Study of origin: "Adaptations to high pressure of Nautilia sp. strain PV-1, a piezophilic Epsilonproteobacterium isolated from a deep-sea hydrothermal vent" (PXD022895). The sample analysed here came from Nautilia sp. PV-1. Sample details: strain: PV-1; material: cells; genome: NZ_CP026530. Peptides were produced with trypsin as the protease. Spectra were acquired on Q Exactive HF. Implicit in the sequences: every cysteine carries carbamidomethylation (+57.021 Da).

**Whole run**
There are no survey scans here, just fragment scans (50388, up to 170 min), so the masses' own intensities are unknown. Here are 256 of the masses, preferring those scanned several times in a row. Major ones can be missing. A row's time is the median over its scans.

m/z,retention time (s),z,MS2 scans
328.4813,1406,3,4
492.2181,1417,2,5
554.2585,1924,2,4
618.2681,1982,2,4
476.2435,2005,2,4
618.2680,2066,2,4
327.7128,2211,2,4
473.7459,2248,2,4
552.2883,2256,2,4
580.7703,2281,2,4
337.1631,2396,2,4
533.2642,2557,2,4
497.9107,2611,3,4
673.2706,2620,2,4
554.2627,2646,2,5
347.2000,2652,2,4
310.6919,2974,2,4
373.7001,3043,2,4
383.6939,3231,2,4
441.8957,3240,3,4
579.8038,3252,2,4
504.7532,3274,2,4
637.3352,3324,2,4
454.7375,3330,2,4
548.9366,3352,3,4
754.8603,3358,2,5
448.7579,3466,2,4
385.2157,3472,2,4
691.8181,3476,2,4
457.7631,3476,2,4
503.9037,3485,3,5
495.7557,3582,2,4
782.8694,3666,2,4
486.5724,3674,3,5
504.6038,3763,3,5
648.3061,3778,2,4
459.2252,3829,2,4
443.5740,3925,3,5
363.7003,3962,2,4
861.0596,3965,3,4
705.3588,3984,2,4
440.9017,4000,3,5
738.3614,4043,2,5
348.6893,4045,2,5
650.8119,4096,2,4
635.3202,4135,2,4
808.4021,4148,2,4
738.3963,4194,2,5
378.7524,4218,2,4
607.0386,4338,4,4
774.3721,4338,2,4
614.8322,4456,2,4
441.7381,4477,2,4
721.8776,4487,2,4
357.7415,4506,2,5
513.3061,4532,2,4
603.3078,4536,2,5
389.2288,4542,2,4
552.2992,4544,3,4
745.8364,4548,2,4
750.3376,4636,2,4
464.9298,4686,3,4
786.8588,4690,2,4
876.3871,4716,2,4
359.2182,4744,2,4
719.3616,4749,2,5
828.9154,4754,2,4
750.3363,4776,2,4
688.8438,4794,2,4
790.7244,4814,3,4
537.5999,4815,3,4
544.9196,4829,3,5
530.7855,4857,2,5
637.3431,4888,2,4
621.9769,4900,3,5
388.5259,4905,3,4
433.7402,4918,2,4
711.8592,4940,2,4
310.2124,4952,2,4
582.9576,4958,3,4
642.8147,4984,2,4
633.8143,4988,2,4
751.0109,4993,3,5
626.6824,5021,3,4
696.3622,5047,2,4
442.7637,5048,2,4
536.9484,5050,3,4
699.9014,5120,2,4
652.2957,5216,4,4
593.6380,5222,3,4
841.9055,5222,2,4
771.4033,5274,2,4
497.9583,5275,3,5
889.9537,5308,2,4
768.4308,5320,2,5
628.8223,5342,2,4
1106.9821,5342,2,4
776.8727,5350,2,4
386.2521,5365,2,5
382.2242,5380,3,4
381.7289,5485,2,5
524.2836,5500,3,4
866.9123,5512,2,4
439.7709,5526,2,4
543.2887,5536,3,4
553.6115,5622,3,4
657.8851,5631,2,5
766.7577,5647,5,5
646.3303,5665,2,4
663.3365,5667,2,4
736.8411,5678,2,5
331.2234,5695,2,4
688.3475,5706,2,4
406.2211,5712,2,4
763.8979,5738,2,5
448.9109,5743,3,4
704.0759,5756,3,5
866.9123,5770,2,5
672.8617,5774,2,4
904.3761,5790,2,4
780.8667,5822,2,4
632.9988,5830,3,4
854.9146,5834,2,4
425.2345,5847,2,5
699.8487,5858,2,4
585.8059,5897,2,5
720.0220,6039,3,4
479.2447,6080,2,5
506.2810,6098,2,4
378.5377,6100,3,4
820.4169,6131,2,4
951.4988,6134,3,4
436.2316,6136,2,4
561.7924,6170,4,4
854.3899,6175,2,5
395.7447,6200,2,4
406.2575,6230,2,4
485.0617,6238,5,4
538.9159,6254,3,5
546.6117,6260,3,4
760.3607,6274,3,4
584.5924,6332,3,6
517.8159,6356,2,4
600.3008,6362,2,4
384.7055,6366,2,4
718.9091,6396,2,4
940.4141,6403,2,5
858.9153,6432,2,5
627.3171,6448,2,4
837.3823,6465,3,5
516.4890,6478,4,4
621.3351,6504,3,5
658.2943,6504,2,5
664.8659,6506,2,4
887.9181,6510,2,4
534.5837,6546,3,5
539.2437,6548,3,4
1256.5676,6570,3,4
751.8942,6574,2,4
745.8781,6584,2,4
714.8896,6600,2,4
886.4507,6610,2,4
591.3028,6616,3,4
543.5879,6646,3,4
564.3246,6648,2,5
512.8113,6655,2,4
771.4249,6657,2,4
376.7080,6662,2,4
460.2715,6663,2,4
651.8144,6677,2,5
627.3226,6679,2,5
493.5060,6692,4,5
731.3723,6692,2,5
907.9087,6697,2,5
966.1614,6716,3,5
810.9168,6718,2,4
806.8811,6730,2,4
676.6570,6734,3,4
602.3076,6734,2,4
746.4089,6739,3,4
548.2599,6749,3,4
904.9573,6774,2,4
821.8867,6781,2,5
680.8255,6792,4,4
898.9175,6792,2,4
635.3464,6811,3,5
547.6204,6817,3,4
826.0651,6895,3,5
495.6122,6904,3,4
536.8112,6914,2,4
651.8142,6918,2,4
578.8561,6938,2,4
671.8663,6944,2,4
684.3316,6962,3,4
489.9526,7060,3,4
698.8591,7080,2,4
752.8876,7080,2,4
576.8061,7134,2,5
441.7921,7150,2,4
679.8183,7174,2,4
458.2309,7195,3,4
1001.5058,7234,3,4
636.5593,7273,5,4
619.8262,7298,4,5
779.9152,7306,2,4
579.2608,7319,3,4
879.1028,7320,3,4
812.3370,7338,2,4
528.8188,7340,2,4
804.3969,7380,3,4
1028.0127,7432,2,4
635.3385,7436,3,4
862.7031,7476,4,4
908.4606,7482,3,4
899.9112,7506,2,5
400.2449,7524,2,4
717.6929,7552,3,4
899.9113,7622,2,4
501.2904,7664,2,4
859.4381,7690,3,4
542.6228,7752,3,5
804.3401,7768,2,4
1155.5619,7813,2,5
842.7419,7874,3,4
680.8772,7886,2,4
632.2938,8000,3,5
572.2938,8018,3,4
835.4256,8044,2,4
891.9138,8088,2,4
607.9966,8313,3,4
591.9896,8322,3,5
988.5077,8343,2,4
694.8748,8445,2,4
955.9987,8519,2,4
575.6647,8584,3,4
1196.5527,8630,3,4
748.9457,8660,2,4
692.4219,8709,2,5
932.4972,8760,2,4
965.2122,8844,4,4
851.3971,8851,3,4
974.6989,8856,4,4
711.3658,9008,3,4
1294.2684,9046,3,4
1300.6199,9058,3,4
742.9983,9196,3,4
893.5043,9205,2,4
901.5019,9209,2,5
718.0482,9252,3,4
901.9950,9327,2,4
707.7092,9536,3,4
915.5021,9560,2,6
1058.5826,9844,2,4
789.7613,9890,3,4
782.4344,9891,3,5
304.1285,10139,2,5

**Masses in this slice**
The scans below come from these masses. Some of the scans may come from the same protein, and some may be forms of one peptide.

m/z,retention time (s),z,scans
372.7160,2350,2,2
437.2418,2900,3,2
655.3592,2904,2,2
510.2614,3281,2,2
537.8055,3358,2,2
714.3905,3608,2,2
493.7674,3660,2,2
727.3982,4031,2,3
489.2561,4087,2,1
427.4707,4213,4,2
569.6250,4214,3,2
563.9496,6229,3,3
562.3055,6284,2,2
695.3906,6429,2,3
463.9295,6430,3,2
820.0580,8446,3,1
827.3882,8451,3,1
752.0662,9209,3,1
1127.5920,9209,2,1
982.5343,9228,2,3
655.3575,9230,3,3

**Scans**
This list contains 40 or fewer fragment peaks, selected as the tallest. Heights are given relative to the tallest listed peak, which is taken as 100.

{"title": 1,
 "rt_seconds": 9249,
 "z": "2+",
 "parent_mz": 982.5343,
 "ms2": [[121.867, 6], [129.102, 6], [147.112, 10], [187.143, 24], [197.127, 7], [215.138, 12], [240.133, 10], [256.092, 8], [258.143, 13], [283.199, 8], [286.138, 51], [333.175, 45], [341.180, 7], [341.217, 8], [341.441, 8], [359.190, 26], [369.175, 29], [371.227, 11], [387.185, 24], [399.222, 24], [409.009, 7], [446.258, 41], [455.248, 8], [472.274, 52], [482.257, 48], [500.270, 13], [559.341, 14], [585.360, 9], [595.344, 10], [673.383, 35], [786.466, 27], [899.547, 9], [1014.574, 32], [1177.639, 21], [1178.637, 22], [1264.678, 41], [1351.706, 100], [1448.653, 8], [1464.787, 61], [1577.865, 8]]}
Fragment matches:
147.11,y1
333.18,y3
446.26,y4
559.34,y5
673.38,y6
786.47,y7
899.55,y8
1014.57,y9
1177.64,y10
1264.68,y11
1351.71,y12
1464.79,y13
1577.87,y14
215.14,b2
387.19,b4
500.27,b5
129.10,y1-H2O
258.14,y2-H2O
197.13,b2-H2O
369.18,b4-H2O
482.26,b5-H2O
595.34,b6-H2O
187.14,a2
359.19,a4
472.27,a5
286.14,DGI internal
341.22,ILN internal
371.23,GIIS internal
399.22,DGII internal
1178.64,y10 13C
Sequence: LTDGIISSYDILNILGEK 99%
From: DNA-directed RNA polymerase subunit beta' (rpoC, B9L7J7, Nautilia profundicola)

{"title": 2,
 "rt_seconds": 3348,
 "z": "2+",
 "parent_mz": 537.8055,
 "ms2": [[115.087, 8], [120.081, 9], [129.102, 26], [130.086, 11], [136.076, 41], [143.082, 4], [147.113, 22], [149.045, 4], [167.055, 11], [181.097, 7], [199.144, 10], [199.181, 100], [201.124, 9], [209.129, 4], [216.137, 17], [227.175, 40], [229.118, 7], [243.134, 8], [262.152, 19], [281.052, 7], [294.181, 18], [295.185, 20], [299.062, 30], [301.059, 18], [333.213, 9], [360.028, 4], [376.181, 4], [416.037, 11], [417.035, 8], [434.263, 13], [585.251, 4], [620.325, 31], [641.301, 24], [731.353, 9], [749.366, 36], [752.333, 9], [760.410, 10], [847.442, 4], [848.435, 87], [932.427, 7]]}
Fragment matches:
147.11,y1
333.21,y3
434.26,y4
620.33,y6
749.37,y7
848.44,y8
227.18,b2
129.10,y1-H2O
130.09,y1-NH3
731.35,y7-H2O
199.18,a2
201.12,VE-CO internal
229.12,VE internal
Sequence: LIVEGETSVK 99%
From: DNA-directed RNA polymerase subunit beta' (rpoC, B9L7J7, Nautilia profundicola)

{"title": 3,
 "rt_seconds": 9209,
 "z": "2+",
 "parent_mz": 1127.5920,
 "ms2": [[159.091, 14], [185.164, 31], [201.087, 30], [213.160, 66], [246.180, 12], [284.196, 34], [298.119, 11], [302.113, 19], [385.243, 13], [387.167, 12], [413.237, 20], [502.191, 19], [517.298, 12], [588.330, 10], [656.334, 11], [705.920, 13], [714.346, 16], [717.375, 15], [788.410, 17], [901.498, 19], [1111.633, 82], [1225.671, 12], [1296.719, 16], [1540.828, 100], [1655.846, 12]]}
Fragment matches:
246.18,y2
517.30,y5
588.33,y6
717.38,y7
788.41,y8
901.50,y9
1111.63,y11
1225.67,y12
1296.72,y13
1540.83,y15
1655.85,y16
213.16,b2
284.20,b3
413.24,b4
714.35,b6
385.24,y4-NH3
185.16,a2
201.09,AE internal
302.11,WD internal
387.17,AEW internal
502.19,AEWD internal
159.09,W immonium
Sequence: VIAEWDPFANPILAEADGVVK 99%
From: DNA-directed RNA polymerase subunit beta' (rpoC, B9L7J7, Nautilia profundicola)

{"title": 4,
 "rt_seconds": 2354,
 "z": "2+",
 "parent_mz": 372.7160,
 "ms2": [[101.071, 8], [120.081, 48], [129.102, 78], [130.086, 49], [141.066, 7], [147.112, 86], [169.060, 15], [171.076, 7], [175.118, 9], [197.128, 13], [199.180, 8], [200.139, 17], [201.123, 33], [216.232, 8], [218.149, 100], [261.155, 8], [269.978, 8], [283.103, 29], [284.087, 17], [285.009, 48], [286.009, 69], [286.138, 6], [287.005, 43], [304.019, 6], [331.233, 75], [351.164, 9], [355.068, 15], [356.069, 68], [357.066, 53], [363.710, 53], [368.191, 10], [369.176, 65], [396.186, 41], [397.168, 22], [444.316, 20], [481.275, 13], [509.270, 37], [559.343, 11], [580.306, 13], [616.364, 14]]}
Fragment matches:
147.11,y1
218.15,y2
331.23,y3
444.32,y4
559.34,y5
616.36,y6
129.10,y1-H2O
130.09,y1-NH3
200.14,y2-H2O
201.12,y2-NH3
169.06,b2-NH3
283.10,b3-H2O
284.09,b3-NH3
396.19,b4-H2O
397.17,b4-NH3
509.27,b5-H2O
580.31,b6-H2O
101.07,a1
363.71,prec-H2O++
286.14,GDI internal
Sequence: QGDILAK 99%
From: DNA-directed RNA polymerase subunit beta' (rpoC, B9L7J7, Nautilia profundicola)

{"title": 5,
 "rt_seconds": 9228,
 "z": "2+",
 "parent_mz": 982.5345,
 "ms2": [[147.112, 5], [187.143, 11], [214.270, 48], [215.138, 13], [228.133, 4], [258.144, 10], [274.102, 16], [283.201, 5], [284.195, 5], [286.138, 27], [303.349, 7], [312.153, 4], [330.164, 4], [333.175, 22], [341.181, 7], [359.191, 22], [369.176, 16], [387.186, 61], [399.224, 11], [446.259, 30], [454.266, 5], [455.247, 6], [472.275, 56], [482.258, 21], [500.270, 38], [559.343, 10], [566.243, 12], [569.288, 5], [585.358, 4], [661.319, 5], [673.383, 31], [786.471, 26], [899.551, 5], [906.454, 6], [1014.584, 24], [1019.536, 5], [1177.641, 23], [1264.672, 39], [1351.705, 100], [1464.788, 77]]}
Same precursor as scan 1 and at about the same time. Recurring here: that scan's y6, y7, y8, y9, y10, y11, y12 and y13.
Fragment matches:
147.11,y1
333.18,y3
446.26,y4
559.34,y5
673.38,y6
786.47,y7
899.55,y8
1014.58,y9
1177.64,y10
1264.67,y11
1351.71,y12
1464.79,y13
215.14,b2
330.16,b3
387.19,b4
500.27,b5
258.14,y2-H2O
312.15,b3-H2O
369.18,b4-H2O
482.26,b5-H2O
187.14,a2
359.19,a4
472.28,a5
228.13,LN internal
274.10,TDG internal
284.20,GII internal
286.14,DGI internal
399.22,DGII internal
Sequence: LTDGIISSYDILNILGEK 99%
From: DNA-directed RNA polymerase subunit beta' (rpoC, B9L7J7, Nautilia profundicola)

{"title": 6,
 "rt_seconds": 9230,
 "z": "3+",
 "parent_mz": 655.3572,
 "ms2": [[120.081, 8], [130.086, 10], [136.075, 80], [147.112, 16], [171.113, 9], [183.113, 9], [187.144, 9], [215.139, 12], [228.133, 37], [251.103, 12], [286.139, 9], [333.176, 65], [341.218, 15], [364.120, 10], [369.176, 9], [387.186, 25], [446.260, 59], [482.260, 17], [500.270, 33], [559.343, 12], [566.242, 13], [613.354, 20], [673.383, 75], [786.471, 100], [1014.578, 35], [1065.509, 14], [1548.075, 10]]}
The same neutral mass as scan 1, in a different charge state and at about the same time. The peaks in common include that scan's b5, y1, y3, y4, y5, y6, y7 and y9.
Fragment matches:
147.11,y1
333.18,y3
446.26,y4
559.34,y5
673.38,y6
786.47,y7
1014.58,y9
215.14,b2
387.19,b4
500.27,b5
613.35,b6
1065.51,b10
130.09,y1-NH3
369.18,b4-H2O
482.26,b5-H2O
187.14,a2
171.11,GI internal
228.13,LN internal
251.10,SY internal
286.14,DGI internal
341.22,ILN internal
136.08,Y immonium
Sequence: LTDGIISSYDILNILGEK 99%
From: DNA-directed RNA polymerase subunit beta' (rpoC, B9L7J7, Nautilia profundicola)

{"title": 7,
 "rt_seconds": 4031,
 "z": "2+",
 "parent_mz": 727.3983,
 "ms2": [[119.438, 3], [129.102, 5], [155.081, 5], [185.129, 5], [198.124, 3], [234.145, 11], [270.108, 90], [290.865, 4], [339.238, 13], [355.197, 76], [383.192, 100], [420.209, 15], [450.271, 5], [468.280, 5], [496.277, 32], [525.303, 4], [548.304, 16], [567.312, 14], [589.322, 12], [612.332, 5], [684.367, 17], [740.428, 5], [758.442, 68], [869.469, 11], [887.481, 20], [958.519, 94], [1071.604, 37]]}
Fragment matches:
234.15,y2
420.21,y4
548.30,y5
758.44,y7
887.48,y8
958.52,y9
1071.60,y10
155.08,b2
270.11,b3
383.19,b4
496.28,b5
567.31,b6
129.10,y1-H2O
740.43,y7-H2O
869.47,y8-H2O
355.20,a4
468.28,a5
185.13,IA internal
339.24,PIK internal
525.30,PIKGE internal
612.33,PIKGES internal
Sequence: [+26.0157]-AGDLIAEPIKGESK 90%
From: DNA-directed RNA polymerase subunit beta' (rpoC, B9L7J7, Nautilia profundicola)

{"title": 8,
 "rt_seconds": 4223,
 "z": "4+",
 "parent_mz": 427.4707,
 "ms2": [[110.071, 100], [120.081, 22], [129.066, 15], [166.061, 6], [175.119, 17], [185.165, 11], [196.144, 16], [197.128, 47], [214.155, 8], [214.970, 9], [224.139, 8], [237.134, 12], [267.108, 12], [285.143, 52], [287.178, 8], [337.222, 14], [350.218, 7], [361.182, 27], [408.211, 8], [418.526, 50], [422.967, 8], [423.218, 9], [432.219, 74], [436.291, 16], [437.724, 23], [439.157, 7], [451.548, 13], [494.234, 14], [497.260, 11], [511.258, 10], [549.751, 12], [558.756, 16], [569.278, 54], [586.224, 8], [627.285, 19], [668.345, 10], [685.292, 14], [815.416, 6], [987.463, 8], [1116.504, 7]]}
Fragment matches:
175.12,y1
361.18,y3
432.22,y4
569.28,y5
285.14,y5++
668.35,y6
815.42,y7
408.21,y7++
987.46,y9
494.23,y9++
1116.50,y10
558.76,y10++
627.29,y11++
418.53,y11+++
451.55,y12+++
549.75,y10-H2O++
224.14,b2-H2O
337.22,b3-H2O
436.29,b4-H2O
287.18,b5-H2O++
437.72,b8-H2O++
511.26,b9-H2O++
214.16,a2
422.97,prec-H2O++++
129.07,AG internal
237.13,VH internal
267.11,HE internal
350.22,LVH internal
439.16,HEGD internal
110.07,H immonium
120.08,F immonium
423.22,prec-H2O++++ 13C
Sequence: QILVHEGDFVHAGER 99%
From: DNA-directed RNA polymerase subunit beta' (rpoC, B9L7J7, Nautilia profundicola)

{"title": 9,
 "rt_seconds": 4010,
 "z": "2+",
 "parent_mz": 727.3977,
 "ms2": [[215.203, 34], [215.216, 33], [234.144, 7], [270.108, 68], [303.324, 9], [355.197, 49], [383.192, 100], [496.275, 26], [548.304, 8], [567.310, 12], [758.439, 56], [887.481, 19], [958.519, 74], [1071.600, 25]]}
The same precursor as scan 7 and at about the same time. Shared peaks include that scan's b5, b6, y2, y5, y7, y8, y9 and y10.
Fragment matches:
234.14,y2
548.30,y5
758.44,y7
887.48,y8
958.52,y9
1071.60,y10
270.11,b3
383.19,b4
496.28,b5
567.31,b6
355.20,a4
Sequence: [+26.0157]-AGDLIAEPIKGESK 90%
From: DNA-directed RNA polymerase subunit beta' (rpoC, B9L7J7, Nautilia profundicola)

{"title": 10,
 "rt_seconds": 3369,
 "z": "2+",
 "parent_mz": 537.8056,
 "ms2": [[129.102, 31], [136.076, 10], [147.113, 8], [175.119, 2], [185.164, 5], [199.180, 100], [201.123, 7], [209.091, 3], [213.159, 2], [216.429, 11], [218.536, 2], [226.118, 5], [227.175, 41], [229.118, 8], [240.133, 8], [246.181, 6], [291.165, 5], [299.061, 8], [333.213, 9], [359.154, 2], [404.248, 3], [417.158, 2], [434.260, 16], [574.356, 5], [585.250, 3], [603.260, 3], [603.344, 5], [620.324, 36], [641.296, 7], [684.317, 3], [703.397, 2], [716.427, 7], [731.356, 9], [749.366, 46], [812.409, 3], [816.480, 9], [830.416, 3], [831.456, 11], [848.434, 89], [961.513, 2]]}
The same precursor as scan 2 and at about the same time. The peaks in common include that scan's b2, y1, y3, y4, y6, y7 and y8.
Fragment matches:
147.11,y1
246.18,y2
333.21,y3
434.26,y4
620.32,y6
749.37,y7
848.43,y8
961.51,y9
227.18,b2
129.10,y1-H2O
731.36,y7-H2O
830.42,y8-H2O
199.18,a2
185.16,IV-CO internal
201.12,VE-CO internal
213.16,IV internal
229.12,VE internal
417.16,EGET internal
Sequence: LIVEGETSVK 99%
From: DNA-directed RNA polymerase subunit beta' (rpoC, B9L7J7, Nautilia profundicola)

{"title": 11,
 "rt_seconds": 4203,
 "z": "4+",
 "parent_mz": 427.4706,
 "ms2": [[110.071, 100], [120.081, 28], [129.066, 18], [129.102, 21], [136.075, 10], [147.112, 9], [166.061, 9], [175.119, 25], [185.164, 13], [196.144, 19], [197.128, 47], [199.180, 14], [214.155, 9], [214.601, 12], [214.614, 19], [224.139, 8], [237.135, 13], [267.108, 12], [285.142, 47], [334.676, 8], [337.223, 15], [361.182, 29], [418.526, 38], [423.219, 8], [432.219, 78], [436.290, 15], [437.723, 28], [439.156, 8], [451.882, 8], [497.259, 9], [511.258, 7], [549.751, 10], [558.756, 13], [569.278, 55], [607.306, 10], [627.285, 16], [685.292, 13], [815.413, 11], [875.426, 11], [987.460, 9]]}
The same precursor as scan 8 and at about the same time. The peaks in common include scan 8's y4, y5, y5++, y7, y9, y10++, y11++ and y11+++.
Fragment matches:
175.12,y1
361.18,y3
432.22,y4
569.28,y5
285.14,y5++
334.68,y6++
815.41,y7
987.46,y9
558.76,y10++
627.29,y11++
418.53,y11+++
549.75,y10-H2O++
224.14,b2-H2O
337.22,b3-H2O
436.29,b4-H2O
875.43,b8-NH3
437.72,b8-H2O++
511.26,b9-H2O++
214.16,a2
129.07,AG internal
237.14,VH internal
267.11,HE internal
439.16,HEGD internal
110.07,H immonium
120.08,F immonium
Sequence: QILVHEGDFVHAGER 99%
From: DNA-directed RNA polymerase subunit beta' (rpoC, B9L7J7, Nautilia profundicola)

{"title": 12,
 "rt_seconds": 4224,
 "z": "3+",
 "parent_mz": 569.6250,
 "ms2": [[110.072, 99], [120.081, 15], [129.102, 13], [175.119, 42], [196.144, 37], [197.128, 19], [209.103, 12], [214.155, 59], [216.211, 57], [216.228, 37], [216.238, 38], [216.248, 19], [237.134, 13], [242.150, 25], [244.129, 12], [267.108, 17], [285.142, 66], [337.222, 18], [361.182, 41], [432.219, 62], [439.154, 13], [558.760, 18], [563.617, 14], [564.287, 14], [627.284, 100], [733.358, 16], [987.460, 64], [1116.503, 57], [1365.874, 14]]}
Same neutral mass as scan 11, in a different charge state and at about the same time. The peaks in common include that scan's y1, y3, y4, y5++, y9, y10++ and y11++.
Fragment matches:
175.12,y1
361.18,y3
432.22,y4
285.14,y5++
987.46,y9
1116.50,y10
558.76,y10++
627.28,y11++
733.36,y13++
242.15,b2
337.22,b3-H2O
214.16,a2
563.62,prec-H2O+++
209.10,HA internal
237.13,VH internal
267.11,HE internal
439.15,HEGD internal
110.07,H immonium
120.08,F immonium
Sequence: QILVHEGDFVHAGER 99%
From: DNA-directed RNA polymerase subunit beta' (rpoC, B9L7J7, Nautilia profundicola)

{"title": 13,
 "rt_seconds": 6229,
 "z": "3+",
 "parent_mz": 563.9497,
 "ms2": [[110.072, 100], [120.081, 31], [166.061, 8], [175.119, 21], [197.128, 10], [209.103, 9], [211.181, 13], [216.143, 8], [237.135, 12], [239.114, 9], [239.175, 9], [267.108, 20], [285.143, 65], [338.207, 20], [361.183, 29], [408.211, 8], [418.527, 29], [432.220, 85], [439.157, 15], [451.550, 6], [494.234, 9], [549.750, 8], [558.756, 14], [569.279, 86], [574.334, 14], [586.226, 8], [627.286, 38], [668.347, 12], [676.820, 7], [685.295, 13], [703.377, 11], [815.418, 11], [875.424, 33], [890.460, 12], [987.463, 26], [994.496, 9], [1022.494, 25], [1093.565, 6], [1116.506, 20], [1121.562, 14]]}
Relative to scan 12, this peptide measures about 17.03 Da lighter. Shared peaks include scan 12's y1, y3, y4, y5++, y9, y10, y10++ and y11++.
Fragment matches:
175.12,y1
361.18,y3
432.22,y4
569.28,y5
285.14,y5++
668.35,y6
815.42,y7
408.21,y7++
987.46,y9
494.23,y9++
1116.51,y10
558.76,y10++
627.29,y11++
676.82,y12++
451.55,y12+++
338.21,b3
574.33,b5
703.38,b6
875.42,b8
1022.49,b9
1121.56,b10
549.75,y10-H2O++
197.13,a2
994.50,a9
1093.57,a10
209.10,HA internal
237.14,VH internal
239.11,HE-CO internal
267.11,HE internal
439.16,HEGD internal
110.07,H immonium
120.08,F immonium
Sequence: [-17.0265]-QILVHEGDFVHAGER 99%
From: DNA-directed RNA polymerase subunit beta' (rpoC, B9L7J7, Nautilia profundicola)

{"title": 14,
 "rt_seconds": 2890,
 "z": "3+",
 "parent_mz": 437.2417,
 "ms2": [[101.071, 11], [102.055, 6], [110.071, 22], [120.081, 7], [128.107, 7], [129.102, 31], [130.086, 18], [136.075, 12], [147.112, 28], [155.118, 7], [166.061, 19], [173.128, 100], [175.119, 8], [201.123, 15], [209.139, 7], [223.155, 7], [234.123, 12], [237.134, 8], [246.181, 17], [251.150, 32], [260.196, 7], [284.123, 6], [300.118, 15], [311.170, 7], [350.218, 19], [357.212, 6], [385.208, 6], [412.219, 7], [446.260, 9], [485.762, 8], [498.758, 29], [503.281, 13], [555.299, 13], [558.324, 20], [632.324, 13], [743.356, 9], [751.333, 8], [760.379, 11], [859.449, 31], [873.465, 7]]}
Fragment matches:
147.11,y1
246.18,y2
446.26,y4
503.28,y5
632.32,y6
760.38,y7
859.45,y8
498.76,y9++
555.30,y10++
201.12,b2
129.10,y1-H2O
130.09,y1-NH3
357.21,y3-H2O
743.36,y7-NH3
173.13,a2
209.14,HV-CO internal
223.16,IH-CO internal
237.13,HV internal
251.15,IH internal
350.22,VIH internal
101.07,Q immonium
102.06,E immonium
110.07,H immonium
Sequence: TVIHVQEGAEVK 99%
From: DNA-directed RNA polymerase subunit beta' (rpoC, B9L7J7, Nautilia profundicola)

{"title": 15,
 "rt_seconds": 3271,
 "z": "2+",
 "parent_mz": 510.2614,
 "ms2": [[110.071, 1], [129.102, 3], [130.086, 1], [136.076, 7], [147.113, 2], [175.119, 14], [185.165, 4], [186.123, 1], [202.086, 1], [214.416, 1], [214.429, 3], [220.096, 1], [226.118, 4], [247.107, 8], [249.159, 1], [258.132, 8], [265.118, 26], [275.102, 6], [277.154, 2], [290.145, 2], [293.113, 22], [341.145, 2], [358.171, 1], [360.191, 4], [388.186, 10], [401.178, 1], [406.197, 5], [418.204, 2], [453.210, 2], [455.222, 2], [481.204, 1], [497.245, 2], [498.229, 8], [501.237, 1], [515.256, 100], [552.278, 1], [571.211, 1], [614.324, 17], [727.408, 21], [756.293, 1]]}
Fragment matches:
175.12,y1
290.15,y2
418.20,y3
515.26,y4
258.13,y4++
614.32,y5
727.41,y6
293.11,b2
406.20,b3
401.18,y3-NH3
497.25,y4-H2O
498.23,y4-NH3
275.10,b2-H2O
388.19,b3-H2O
265.12,a2
226.12,PQ internal
249.16,YL-CO internal
277.15,YL internal
341.15,PQD internal
136.08,Y immonium
Sequence: EYLVPQDR 99%
From: DNA-directed RNA polymerase subunit beta' (rpoC, B9L7J7, Nautilia profundicola)

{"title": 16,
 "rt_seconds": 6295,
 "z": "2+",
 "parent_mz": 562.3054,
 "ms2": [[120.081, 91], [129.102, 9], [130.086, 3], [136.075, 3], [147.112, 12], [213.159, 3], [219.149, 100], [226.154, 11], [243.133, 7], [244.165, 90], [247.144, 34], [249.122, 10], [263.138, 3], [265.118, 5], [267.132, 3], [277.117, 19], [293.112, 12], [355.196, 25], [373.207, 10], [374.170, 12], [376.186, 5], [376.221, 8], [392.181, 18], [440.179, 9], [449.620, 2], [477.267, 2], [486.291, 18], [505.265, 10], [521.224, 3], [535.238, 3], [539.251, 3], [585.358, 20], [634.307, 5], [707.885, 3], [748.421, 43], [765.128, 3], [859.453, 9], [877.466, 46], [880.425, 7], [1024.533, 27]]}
Fragment matches:
147.11,y1
244.17,y2
373.21,y3
486.29,y4
585.36,y5
748.42,y6
877.47,y7
1024.53,y8
247.14,b2
376.19,b3
539.25,b4
129.10,y1-H2O
130.09,y1-NH3
226.15,y2-H2O
355.20,y3-H2O
859.45,y7-H2O
219.15,a2
213.16,VL internal
243.13,LE internal
249.12,FE-CO internal
263.14,YV internal
265.12,EY-CO internal
277.12,FE internal
293.11,EY internal
374.17,EYV-H2O internal
376.22,YVL internal
392.18,EYV internal
440.18,FEY internal
505.27,EYVL internal
120.08,F immonium
136.08,Y immonium
Sequence: VFEYVLEPK 99%
From: DNA-directed RNA polymerase subunit beta' (rpoC, B9L7J7, Nautilia profundicola)

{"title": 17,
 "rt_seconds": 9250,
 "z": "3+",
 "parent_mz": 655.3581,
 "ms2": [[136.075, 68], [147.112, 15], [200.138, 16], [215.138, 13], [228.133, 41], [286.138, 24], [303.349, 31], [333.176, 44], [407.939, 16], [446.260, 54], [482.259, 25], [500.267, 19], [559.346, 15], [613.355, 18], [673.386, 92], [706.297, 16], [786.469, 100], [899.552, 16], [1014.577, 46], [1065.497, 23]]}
Same neutral mass as scan 1, in a different charge state and at about the same time. Recurring here: that scan's y1, y3, y4, y5, y6, y7, y8 and y9.
Fragment matches:
147.11,y1
333.18,y3
446.26,y4
559.35,y5
673.39,y6
786.47,y7
899.55,y8
1014.58,y9
215.14,b2
500.27,b5
613.36,b6
1065.50,b10
482.26,b5-H2O
200.14,LN-CO internal
228.13,LN internal
286.14,DGI internal
136.08,Y immonium
Sequence: LTDGIISSYDILNILGEK 99%
From: DNA-directed RNA polymerase subunit beta' (rpoC, B9L7J7, Nautilia profundicola)

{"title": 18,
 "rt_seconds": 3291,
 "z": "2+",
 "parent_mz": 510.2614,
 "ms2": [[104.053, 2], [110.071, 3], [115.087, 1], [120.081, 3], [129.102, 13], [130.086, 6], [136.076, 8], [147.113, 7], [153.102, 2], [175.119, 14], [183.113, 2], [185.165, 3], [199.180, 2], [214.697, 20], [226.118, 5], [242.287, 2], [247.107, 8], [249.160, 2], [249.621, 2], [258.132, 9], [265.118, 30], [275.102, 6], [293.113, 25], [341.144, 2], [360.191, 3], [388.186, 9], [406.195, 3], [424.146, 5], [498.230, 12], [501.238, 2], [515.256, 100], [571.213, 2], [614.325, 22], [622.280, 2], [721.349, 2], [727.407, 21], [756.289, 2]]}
The same precursor as scan 15 and at about the same time. Recurring here: that scan's b2, b3, y1, y4, y4++, y5 and y6.
Fragment matches:
175.12,y1
515.26,y4
258.13,y4++
614.33,y5
727.41,y6
293.11,b2
406.20,b3
498.23,y4-NH3
249.62,y4-NH3++
275.10,b2-H2O
388.19,b3-H2O
265.12,a2
226.12,PQ internal
341.14,PQD internal
136.08,Y immonium
Sequence: EYLVPQDR 98%
From: DNA-directed RNA polymerase subunit beta' (rpoC, B9L7J7, Nautilia profundicola)

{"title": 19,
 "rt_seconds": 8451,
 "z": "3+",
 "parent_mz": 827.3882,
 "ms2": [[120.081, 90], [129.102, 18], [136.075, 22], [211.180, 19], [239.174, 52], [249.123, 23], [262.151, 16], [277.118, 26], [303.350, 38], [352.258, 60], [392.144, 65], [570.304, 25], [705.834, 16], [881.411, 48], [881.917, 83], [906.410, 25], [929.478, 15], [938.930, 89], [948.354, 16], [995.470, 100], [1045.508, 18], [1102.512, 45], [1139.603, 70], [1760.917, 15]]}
Fragment matches:
262.15,y2
881.41,y16++
938.93,y17++
995.47,y18++
1102.51,y20++
277.12,b2
392.14,b3
249.12,a2
120.08,F immonium
881.92,y16++ 13C
Sequence: FEDVIDGFTVTTQVDELTGESR plus a sodium ion in place of a proton (+21.982 Da), site not determined 40%
From: DNA-directed RNA polymerase subunit beta' (rpoC, B9L7J7, Nautilia profundicola), if the peptide is right

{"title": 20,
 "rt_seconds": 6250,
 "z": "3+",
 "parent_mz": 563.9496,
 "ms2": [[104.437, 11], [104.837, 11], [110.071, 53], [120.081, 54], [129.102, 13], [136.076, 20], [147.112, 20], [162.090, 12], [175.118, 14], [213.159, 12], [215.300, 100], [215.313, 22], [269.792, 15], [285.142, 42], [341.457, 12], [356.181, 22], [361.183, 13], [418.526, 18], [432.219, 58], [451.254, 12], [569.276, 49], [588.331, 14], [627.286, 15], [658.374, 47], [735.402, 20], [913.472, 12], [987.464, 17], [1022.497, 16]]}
Same precursor as scan 13 and at about the same time. Recurring here: scan 13's b9, y1, y3, y4, y5, y5++, y9 and y11++.
Fragment matches:
175.12,y1
361.18,y3
432.22,y4
569.28,y5
285.14,y5++
987.46,y9
627.29,y11++
1022.50,b9
213.16,LV internal
110.07,H immonium
120.08,F immonium
Sequence: [-17.0265]-QILVHEGDFVHAGER 99%
From: DNA-directed RNA polymerase subunit beta' (rpoC, B9L7J7, Nautilia profundicola)

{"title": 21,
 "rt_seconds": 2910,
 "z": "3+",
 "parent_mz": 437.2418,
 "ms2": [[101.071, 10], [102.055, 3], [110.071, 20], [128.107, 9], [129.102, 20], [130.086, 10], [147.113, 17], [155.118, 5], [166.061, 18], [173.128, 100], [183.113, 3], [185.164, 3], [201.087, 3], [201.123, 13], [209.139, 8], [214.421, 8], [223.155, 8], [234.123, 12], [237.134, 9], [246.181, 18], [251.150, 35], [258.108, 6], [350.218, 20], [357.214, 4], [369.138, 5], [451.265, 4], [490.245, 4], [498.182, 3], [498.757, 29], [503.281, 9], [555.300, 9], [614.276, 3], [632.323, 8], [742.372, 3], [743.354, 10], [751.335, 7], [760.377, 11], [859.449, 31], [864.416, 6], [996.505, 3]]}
The same precursor as scan 14 and at about the same time. The peaks in common include that scan's y1, y2, y5, y6, y7, y8, y9++ and y10++.
Fragment matches:
147.11,y1
246.18,y2
503.28,y5
632.32,y6
760.38,y7
859.45,y8
996.51,y9
498.76,y9++
555.30,y10++
201.12,b2
451.27,b4
129.10,y1-H2O
130.09,y1-NH3
357.21,y3-H2O
742.37,y7-H2O
743.35,y7-NH3
490.25,y9-NH3++
183.11,b2-H2O
173.13,a2
201.09,AE internal
209.14,HV-CO internal
223.16,IH-CO internal
237.13,HV internal
251.15,IH internal
258.11,QE internal
350.22,VIH internal
101.07,Q immonium
102.06,E immonium
110.07,H immonium
Sequence: TVIHVQEGAEVK 99%
From: DNA-directed RNA polymerase subunit beta' (rpoC, B9L7J7, Nautilia profundicola)

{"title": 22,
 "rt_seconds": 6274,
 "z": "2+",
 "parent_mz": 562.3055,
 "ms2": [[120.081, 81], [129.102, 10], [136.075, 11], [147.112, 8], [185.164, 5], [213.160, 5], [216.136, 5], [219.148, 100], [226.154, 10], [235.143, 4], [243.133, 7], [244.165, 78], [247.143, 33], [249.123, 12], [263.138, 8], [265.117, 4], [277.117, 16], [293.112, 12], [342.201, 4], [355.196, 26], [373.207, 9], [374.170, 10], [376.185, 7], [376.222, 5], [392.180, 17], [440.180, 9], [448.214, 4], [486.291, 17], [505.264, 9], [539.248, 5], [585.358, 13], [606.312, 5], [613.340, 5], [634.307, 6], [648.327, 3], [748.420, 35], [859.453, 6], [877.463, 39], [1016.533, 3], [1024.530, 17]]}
The same precursor as scan 16 and at about the same time. Recurring here: that scan's y1, y2, y3, y4, y5, y6, y7 and y8.
Fragment matches:
147.11,y1
244.17,y2
373.21,y3
486.29,y4
585.36,y5
748.42,y6
877.46,y7
1024.53,y8
247.14,b2
376.19,b3
539.25,b4
129.10,y1-H2O
226.15,y2-H2O
355.20,y3-H2O
859.45,y7-H2O
219.15,a2
185.16,VL-CO internal
213.16,VL internal
235.14,YV-CO internal
243.13,LE internal
249.12,FE-CO internal
263.14,YV internal
265.12,EY-CO internal
277.12,FE internal
293.11,EY internal
342.20,VLE internal
374.17,EYV-H2O internal
376.22,YVL internal
392.18,EYV internal
440.18,FEY internal
505.26,EYVL internal
120.08,F immonium
136.08,Y immonium
Sequence: VFEYVLEPK 99%
From: DNA-directed RNA polymerase subunit beta' (rpoC, B9L7J7, Nautilia profundicola)

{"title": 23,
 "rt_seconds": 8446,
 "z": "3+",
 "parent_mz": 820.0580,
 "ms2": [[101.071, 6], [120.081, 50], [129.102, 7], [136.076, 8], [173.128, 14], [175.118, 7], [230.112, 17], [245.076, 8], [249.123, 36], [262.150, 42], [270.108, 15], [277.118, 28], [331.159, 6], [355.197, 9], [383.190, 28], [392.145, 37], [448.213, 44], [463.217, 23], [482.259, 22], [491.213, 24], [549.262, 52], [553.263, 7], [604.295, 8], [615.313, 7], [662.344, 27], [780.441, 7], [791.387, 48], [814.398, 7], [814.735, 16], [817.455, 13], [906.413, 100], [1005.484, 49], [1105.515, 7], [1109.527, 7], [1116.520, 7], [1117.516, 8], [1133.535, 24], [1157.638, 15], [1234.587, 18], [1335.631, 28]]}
Fragment matches:
175.12,y1
262.15,y2
448.21,y4
549.26,y5
662.34,y6
791.39,y7
906.41,y8
1005.48,y9
1133.54,y10
1234.59,y11
1335.63,y12
277.12,b2
392.15,b3
491.21,b4
604.30,b5
1116.52,y10-NH3
1105.52,b10-H2O
249.12,a2
463.22,a4
230.11,TQ internal
245.08,ED internal
331.16,TTQ internal
101.07,Q immonium
120.08,F immonium
1117.52,y10-NH3 13C
Sequence: FEDVIDGFTVTTQVDELTGESR 99%
From: DNA-directed RNA polymerase subunit beta' (rpoC, B9L7J7, Nautilia profundicola)

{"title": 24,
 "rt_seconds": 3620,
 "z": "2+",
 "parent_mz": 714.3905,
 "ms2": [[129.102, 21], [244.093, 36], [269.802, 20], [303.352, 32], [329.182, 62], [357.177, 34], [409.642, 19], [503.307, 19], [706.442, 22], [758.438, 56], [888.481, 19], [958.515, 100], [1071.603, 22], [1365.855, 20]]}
Compared with scan 9, the neutral mass is about 26.01 Da lighter. The peaks in common include scan 9's y7, y9 and y10. Shifted by that mass: scan 9's b3 to 244.09, b4 to 357.18.
Fragment matches:
758.44,y7
958.52,y9
1071.60,y10
244.09,b3
357.18,b4
129.10,y1-H2O
329.18,a4
Sequence: AGDLIAEPIKGESK 90%
From: DNA-directed RNA polymerase subunit beta' (rpoC, B9L7J7, Nautilia profundicola)

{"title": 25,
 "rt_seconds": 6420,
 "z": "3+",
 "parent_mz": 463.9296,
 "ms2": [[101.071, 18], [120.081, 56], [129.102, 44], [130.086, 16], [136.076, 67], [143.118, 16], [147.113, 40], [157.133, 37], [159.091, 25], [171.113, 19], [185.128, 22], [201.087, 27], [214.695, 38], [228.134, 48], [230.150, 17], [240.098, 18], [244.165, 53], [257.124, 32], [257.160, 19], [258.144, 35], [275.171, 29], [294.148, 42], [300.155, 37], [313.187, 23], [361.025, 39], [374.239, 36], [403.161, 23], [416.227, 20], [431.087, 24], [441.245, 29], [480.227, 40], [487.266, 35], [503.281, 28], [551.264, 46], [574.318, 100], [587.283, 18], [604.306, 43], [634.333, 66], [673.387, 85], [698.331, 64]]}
Fragment matches:
147.11,y1
275.17,y2
374.24,y3
503.28,y4
574.32,y5
673.39,y6
185.13,b2
313.19,b3
441.25,b4
604.31,b5
129.10,y1-H2O
130.09,y1-NH3
257.16,y2-H2O
258.14,y2-NH3
587.28,b5-NH3
157.13,a2
143.12,VA-CO internal
171.11,VA internal
201.09,AE internal
228.13,VQ internal
257.12,QQ internal
300.16,VAE internal
101.07,Q immonium
136.08,Y immonium
Sequence: ALQQYIVAEVQK 99%
From: DNA-directed RNA polymerase subunit beta' (rpoC, B9L7J7, Nautilia profundicola)

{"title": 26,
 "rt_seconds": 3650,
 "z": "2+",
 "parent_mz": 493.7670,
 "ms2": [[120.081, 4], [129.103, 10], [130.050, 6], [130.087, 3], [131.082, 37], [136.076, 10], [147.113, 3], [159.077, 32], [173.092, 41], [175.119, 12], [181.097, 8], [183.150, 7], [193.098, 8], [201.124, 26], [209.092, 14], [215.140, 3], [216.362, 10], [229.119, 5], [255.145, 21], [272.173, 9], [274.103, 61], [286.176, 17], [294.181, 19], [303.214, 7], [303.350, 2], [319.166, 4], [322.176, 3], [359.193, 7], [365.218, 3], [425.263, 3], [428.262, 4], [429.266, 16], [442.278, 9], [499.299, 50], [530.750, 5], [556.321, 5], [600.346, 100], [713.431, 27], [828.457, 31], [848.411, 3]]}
Fragment matches:
175.12,y1
272.17,y2
442.28,y4
499.30,y5
600.35,y6
713.43,y7
828.46,y8
159.08,b2
274.10,b3
255.15,y2-NH3
131.08,a2
201.12,DI-CO internal
215.14,IT internal
229.12,DI internal
Sequence: SADITGGLPR 99%
From: DNA-directed RNA polymerase subunit beta' (rpoC, B9L7J7, Nautilia profundicola)

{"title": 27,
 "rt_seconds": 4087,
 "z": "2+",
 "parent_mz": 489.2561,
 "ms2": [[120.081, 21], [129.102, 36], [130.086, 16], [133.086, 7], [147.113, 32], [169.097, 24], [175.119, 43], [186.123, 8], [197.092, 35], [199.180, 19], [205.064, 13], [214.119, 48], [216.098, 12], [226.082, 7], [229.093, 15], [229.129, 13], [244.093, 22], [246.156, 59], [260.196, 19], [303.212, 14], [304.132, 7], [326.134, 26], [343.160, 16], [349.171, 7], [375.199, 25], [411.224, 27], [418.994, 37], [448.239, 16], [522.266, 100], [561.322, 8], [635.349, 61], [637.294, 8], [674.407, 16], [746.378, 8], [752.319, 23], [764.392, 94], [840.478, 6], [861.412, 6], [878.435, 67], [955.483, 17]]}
Fragment matches:
175.12,y1
246.16,y2
375.20,y3
522.27,y4
635.35,y5
764.39,y6
878.44,y7
214.12,b2
343.16,b3
229.13,y2-NH3
746.38,y6-H2O
861.41,y7-NH3
197.09,b2-NH3
326.13,b3-NH3
186.12,a2
216.10,NE-CO internal
226.08,NE-H2O internal
244.09,NE internal
120.08,F immonium
Sequence: VNELFEAR 99%
From: DNA-directed RNA polymerase subunit beta' (rpoC, B9L7J7, Nautilia profundicola)

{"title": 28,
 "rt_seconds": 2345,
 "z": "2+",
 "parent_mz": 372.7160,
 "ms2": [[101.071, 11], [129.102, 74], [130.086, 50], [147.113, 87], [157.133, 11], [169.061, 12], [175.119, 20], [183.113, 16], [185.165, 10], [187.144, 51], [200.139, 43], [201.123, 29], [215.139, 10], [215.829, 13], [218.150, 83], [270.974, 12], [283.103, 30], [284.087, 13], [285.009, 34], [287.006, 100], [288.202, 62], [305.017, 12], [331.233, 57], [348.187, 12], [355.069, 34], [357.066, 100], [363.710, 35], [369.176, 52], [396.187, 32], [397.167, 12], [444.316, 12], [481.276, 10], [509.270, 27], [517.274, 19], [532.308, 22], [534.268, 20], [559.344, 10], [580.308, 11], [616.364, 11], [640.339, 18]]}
Same precursor as scan 4 and at about the same time. Shared peaks include scan 4's y1, y2, y3, y4, y5 and y6.
Fragment matches:
147.11,y1
218.15,y2
331.23,y3
444.32,y4
559.34,y5
616.36,y6
129.10,y1-H2O
130.09,y1-NH3
200.14,y2-H2O
201.12,y2-NH3
169.06,b2-NH3
283.10,b3-H2O
284.09,b3-NH3
396.19,b4-H2O
397.17,b4-NH3
509.27,b5-H2O
580.31,b6-H2O
101.07,a1
363.71,prec-H2O++
Sequence: QGDILAK 99%
From: DNA-directed RNA polymerase subunit beta' (rpoC, B9L7J7, Nautilia profundicola)

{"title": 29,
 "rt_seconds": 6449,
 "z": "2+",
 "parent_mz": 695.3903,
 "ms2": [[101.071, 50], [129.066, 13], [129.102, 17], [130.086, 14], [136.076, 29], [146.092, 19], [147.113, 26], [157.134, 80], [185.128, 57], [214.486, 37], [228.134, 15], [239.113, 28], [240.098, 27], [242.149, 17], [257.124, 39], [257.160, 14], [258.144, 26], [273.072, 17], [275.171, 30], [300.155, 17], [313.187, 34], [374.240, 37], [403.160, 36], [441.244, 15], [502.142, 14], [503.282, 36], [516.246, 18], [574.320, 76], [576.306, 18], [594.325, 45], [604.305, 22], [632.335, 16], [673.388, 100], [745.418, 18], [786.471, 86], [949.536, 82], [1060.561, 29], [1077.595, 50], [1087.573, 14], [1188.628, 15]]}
Same neutral mass as scan 25, at another charge and at about the same time. The peaks in common include that scan's b4, b5, y1, y2, y3, y4, y5 and y6.
Fragment matches:
147.11,y1
275.17,y2
374.24,y3
503.28,y4
574.32,y5
673.39,y6
786.47,y7
949.54,y8
1077.60,y9
185.13,b2
313.19,b3
441.24,b4
604.31,b5
129.10,y1-H2O
130.09,y1-NH3
257.16,y2-H2O
258.14,y2-NH3
1060.56,y9-NH3
1188.63,y10-NH3
594.33,y10-H2O++
157.13,a2
228.13,VQ internal
242.15,LQ internal
257.12,QQ internal
300.16,VAE internal
101.07,Q immonium
136.08,Y immonium
Sequence: ALQQYIVAEVQK 99%
From: DNA-directed RNA polymerase subunit beta' (rpoC, B9L7J7, Nautilia profundicola)

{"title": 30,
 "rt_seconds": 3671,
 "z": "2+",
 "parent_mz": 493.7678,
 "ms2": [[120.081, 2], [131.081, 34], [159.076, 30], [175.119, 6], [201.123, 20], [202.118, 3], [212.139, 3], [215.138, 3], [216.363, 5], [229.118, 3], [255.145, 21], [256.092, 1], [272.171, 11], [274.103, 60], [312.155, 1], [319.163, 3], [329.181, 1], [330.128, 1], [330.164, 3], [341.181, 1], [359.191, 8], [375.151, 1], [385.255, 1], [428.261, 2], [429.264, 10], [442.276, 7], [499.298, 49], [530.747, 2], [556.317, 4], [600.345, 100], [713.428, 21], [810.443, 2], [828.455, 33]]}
Same precursor as scan 26 and at about the same time. Shared peaks include scan 26's b3, y1, y2, y4, y5, y6, y7 and y8.
Fragment matches:
175.12,y1
272.17,y2
385.26,y3
442.28,y4
499.30,y5
600.35,y6
713.43,y7
828.46,y8
159.08,b2
274.10,b3
255.15,y2-NH3
810.44,y8-H2O
256.09,b3-H2O
131.08,a2
201.12,DI-CO internal
215.14,IT internal
229.12,DI internal
312.16,DIT-H2O internal
329.18,ITGG internal
330.16,DIT internal
Sequence: SADITGGLPR 99%
From: DNA-directed RNA polymerase subunit beta' (rpoC, B9L7J7, Nautilia profundicola)

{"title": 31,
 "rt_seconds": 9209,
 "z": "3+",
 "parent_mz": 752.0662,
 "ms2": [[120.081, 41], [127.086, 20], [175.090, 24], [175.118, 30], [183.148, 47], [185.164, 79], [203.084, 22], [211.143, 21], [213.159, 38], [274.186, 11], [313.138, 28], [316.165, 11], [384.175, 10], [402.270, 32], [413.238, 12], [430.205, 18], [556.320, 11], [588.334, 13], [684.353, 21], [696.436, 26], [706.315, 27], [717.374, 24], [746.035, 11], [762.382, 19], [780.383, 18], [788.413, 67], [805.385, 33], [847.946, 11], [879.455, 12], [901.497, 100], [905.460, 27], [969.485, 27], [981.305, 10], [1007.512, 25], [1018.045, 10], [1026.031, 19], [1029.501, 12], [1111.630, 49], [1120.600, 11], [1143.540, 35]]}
Same neutral mass as scan 3, at another charge and at about the same time. The peaks in common include that scan's b2, b4, y6, y7, y8, y9 and y11.
Fragment matches:
402.27,y4
588.33,y6
717.37,y7
788.41,y8
901.50,y9
1111.63,y11
556.32,y11++
213.16,b2
413.24,b4
1029.50,b9
1143.54,b10
185.16,a2
183.15,PI-CO internal
211.14,PI internal
316.17,PFA internal
430.21,PFAN internal
120.08,F immonium
Sequence: VIAEWDPFANPILAEADGVVK 90%
From: DNA-directed RNA polymerase subunit beta' (rpoC, B9L7J7, Nautilia profundicola)

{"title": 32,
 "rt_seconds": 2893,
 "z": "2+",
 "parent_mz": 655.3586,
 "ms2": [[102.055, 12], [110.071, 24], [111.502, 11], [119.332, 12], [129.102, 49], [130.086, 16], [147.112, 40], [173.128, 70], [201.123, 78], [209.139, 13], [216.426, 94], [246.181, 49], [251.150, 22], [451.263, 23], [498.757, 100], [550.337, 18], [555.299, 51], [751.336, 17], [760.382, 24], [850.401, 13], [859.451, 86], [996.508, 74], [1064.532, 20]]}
Same neutral mass as scan 14, in a different charge state and at about the same time. Shared peaks include that scan's b2, y1, y2, y7, y8, y9++ and y10++.
Fragment matches:
147.11,y1
246.18,y2
760.38,y7
859.45,y8
996.51,y9
498.76,y9++
555.30,y10++
201.12,b2
451.26,b4
550.34,b5
1064.53,b10
129.10,y1-H2O
130.09,y1-NH3
173.13,a2
251.15,IH internal
102.06,E immonium
110.07,H immonium
Sequence: TVIHVQEGAEVK 99%
From: DNA-directed RNA polymerase subunit beta' (rpoC, B9L7J7, Nautilia profundicola)

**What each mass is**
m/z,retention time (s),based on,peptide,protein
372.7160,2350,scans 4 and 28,QGDILAK,rpoC
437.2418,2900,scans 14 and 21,TVIHVQEGAEVK,rpoC
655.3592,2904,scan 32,TVIHVQEGAEVK,rpoC
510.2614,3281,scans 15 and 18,EYLVPQDR,rpoC
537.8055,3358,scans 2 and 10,LIVEGETSVK,rpoC
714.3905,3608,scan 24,AGDLIAEPIKGESK,rpoC
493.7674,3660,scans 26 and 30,SADITGGLPR,rpoC
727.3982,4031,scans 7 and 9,[+26.0157]-AGDLIAEPIKGESK,rpoC
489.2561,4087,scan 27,VNELFEAR,rpoC
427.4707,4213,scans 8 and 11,QILVHEGDFVHAGER,rpoC
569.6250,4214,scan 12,QILVHEGDFVHAGER,rpoC
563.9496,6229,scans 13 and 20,[-17.0265]-QILVHEGDFVHAGER,rpoC
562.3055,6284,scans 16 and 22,VFEYVLEPK,rpoC
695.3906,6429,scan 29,ALQQYIVAEVQK,rpoC
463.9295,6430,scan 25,ALQQYIVAEVQK,rpoC
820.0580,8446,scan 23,FEDVIDGFTVTTQVDELTGESR,rpoC
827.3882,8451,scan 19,FEDVIDGFTVTTQVDELTGESR with a sodium ion in place of a proton (+21.982 Da) (unlocalised) (only a guess),"rpoC, if the peptide is right"
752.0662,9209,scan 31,VIAEWDPFANPILAEADGVVK,rpoC
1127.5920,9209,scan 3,VIAEWDPFANPILAEADGVVK,rpoC
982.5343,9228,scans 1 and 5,LTDGIISSYDILNILGEK,rpoC
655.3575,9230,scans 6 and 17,LTDGIISSYDILNILGEK,rpoC

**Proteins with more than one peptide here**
- Scans 1, 2, 3, 4, 5, 6, 7, 8, 9, 10, 11, 12, 13, 14, 15, 16, 17, 18, 20, 21, 22, 23, 24, 25, 26, 27, 28, 29, 30, 31 and 32: 13 peptides of DNA-directed RNA polymerase subunit beta' (rpoC, B9L7J7, Nautilia profundicola). These scans cover residues 1143-1199, 1222-1249, 1257-1274 and 1301-1363 of its 1500 residues. Scan 19 may belong here too.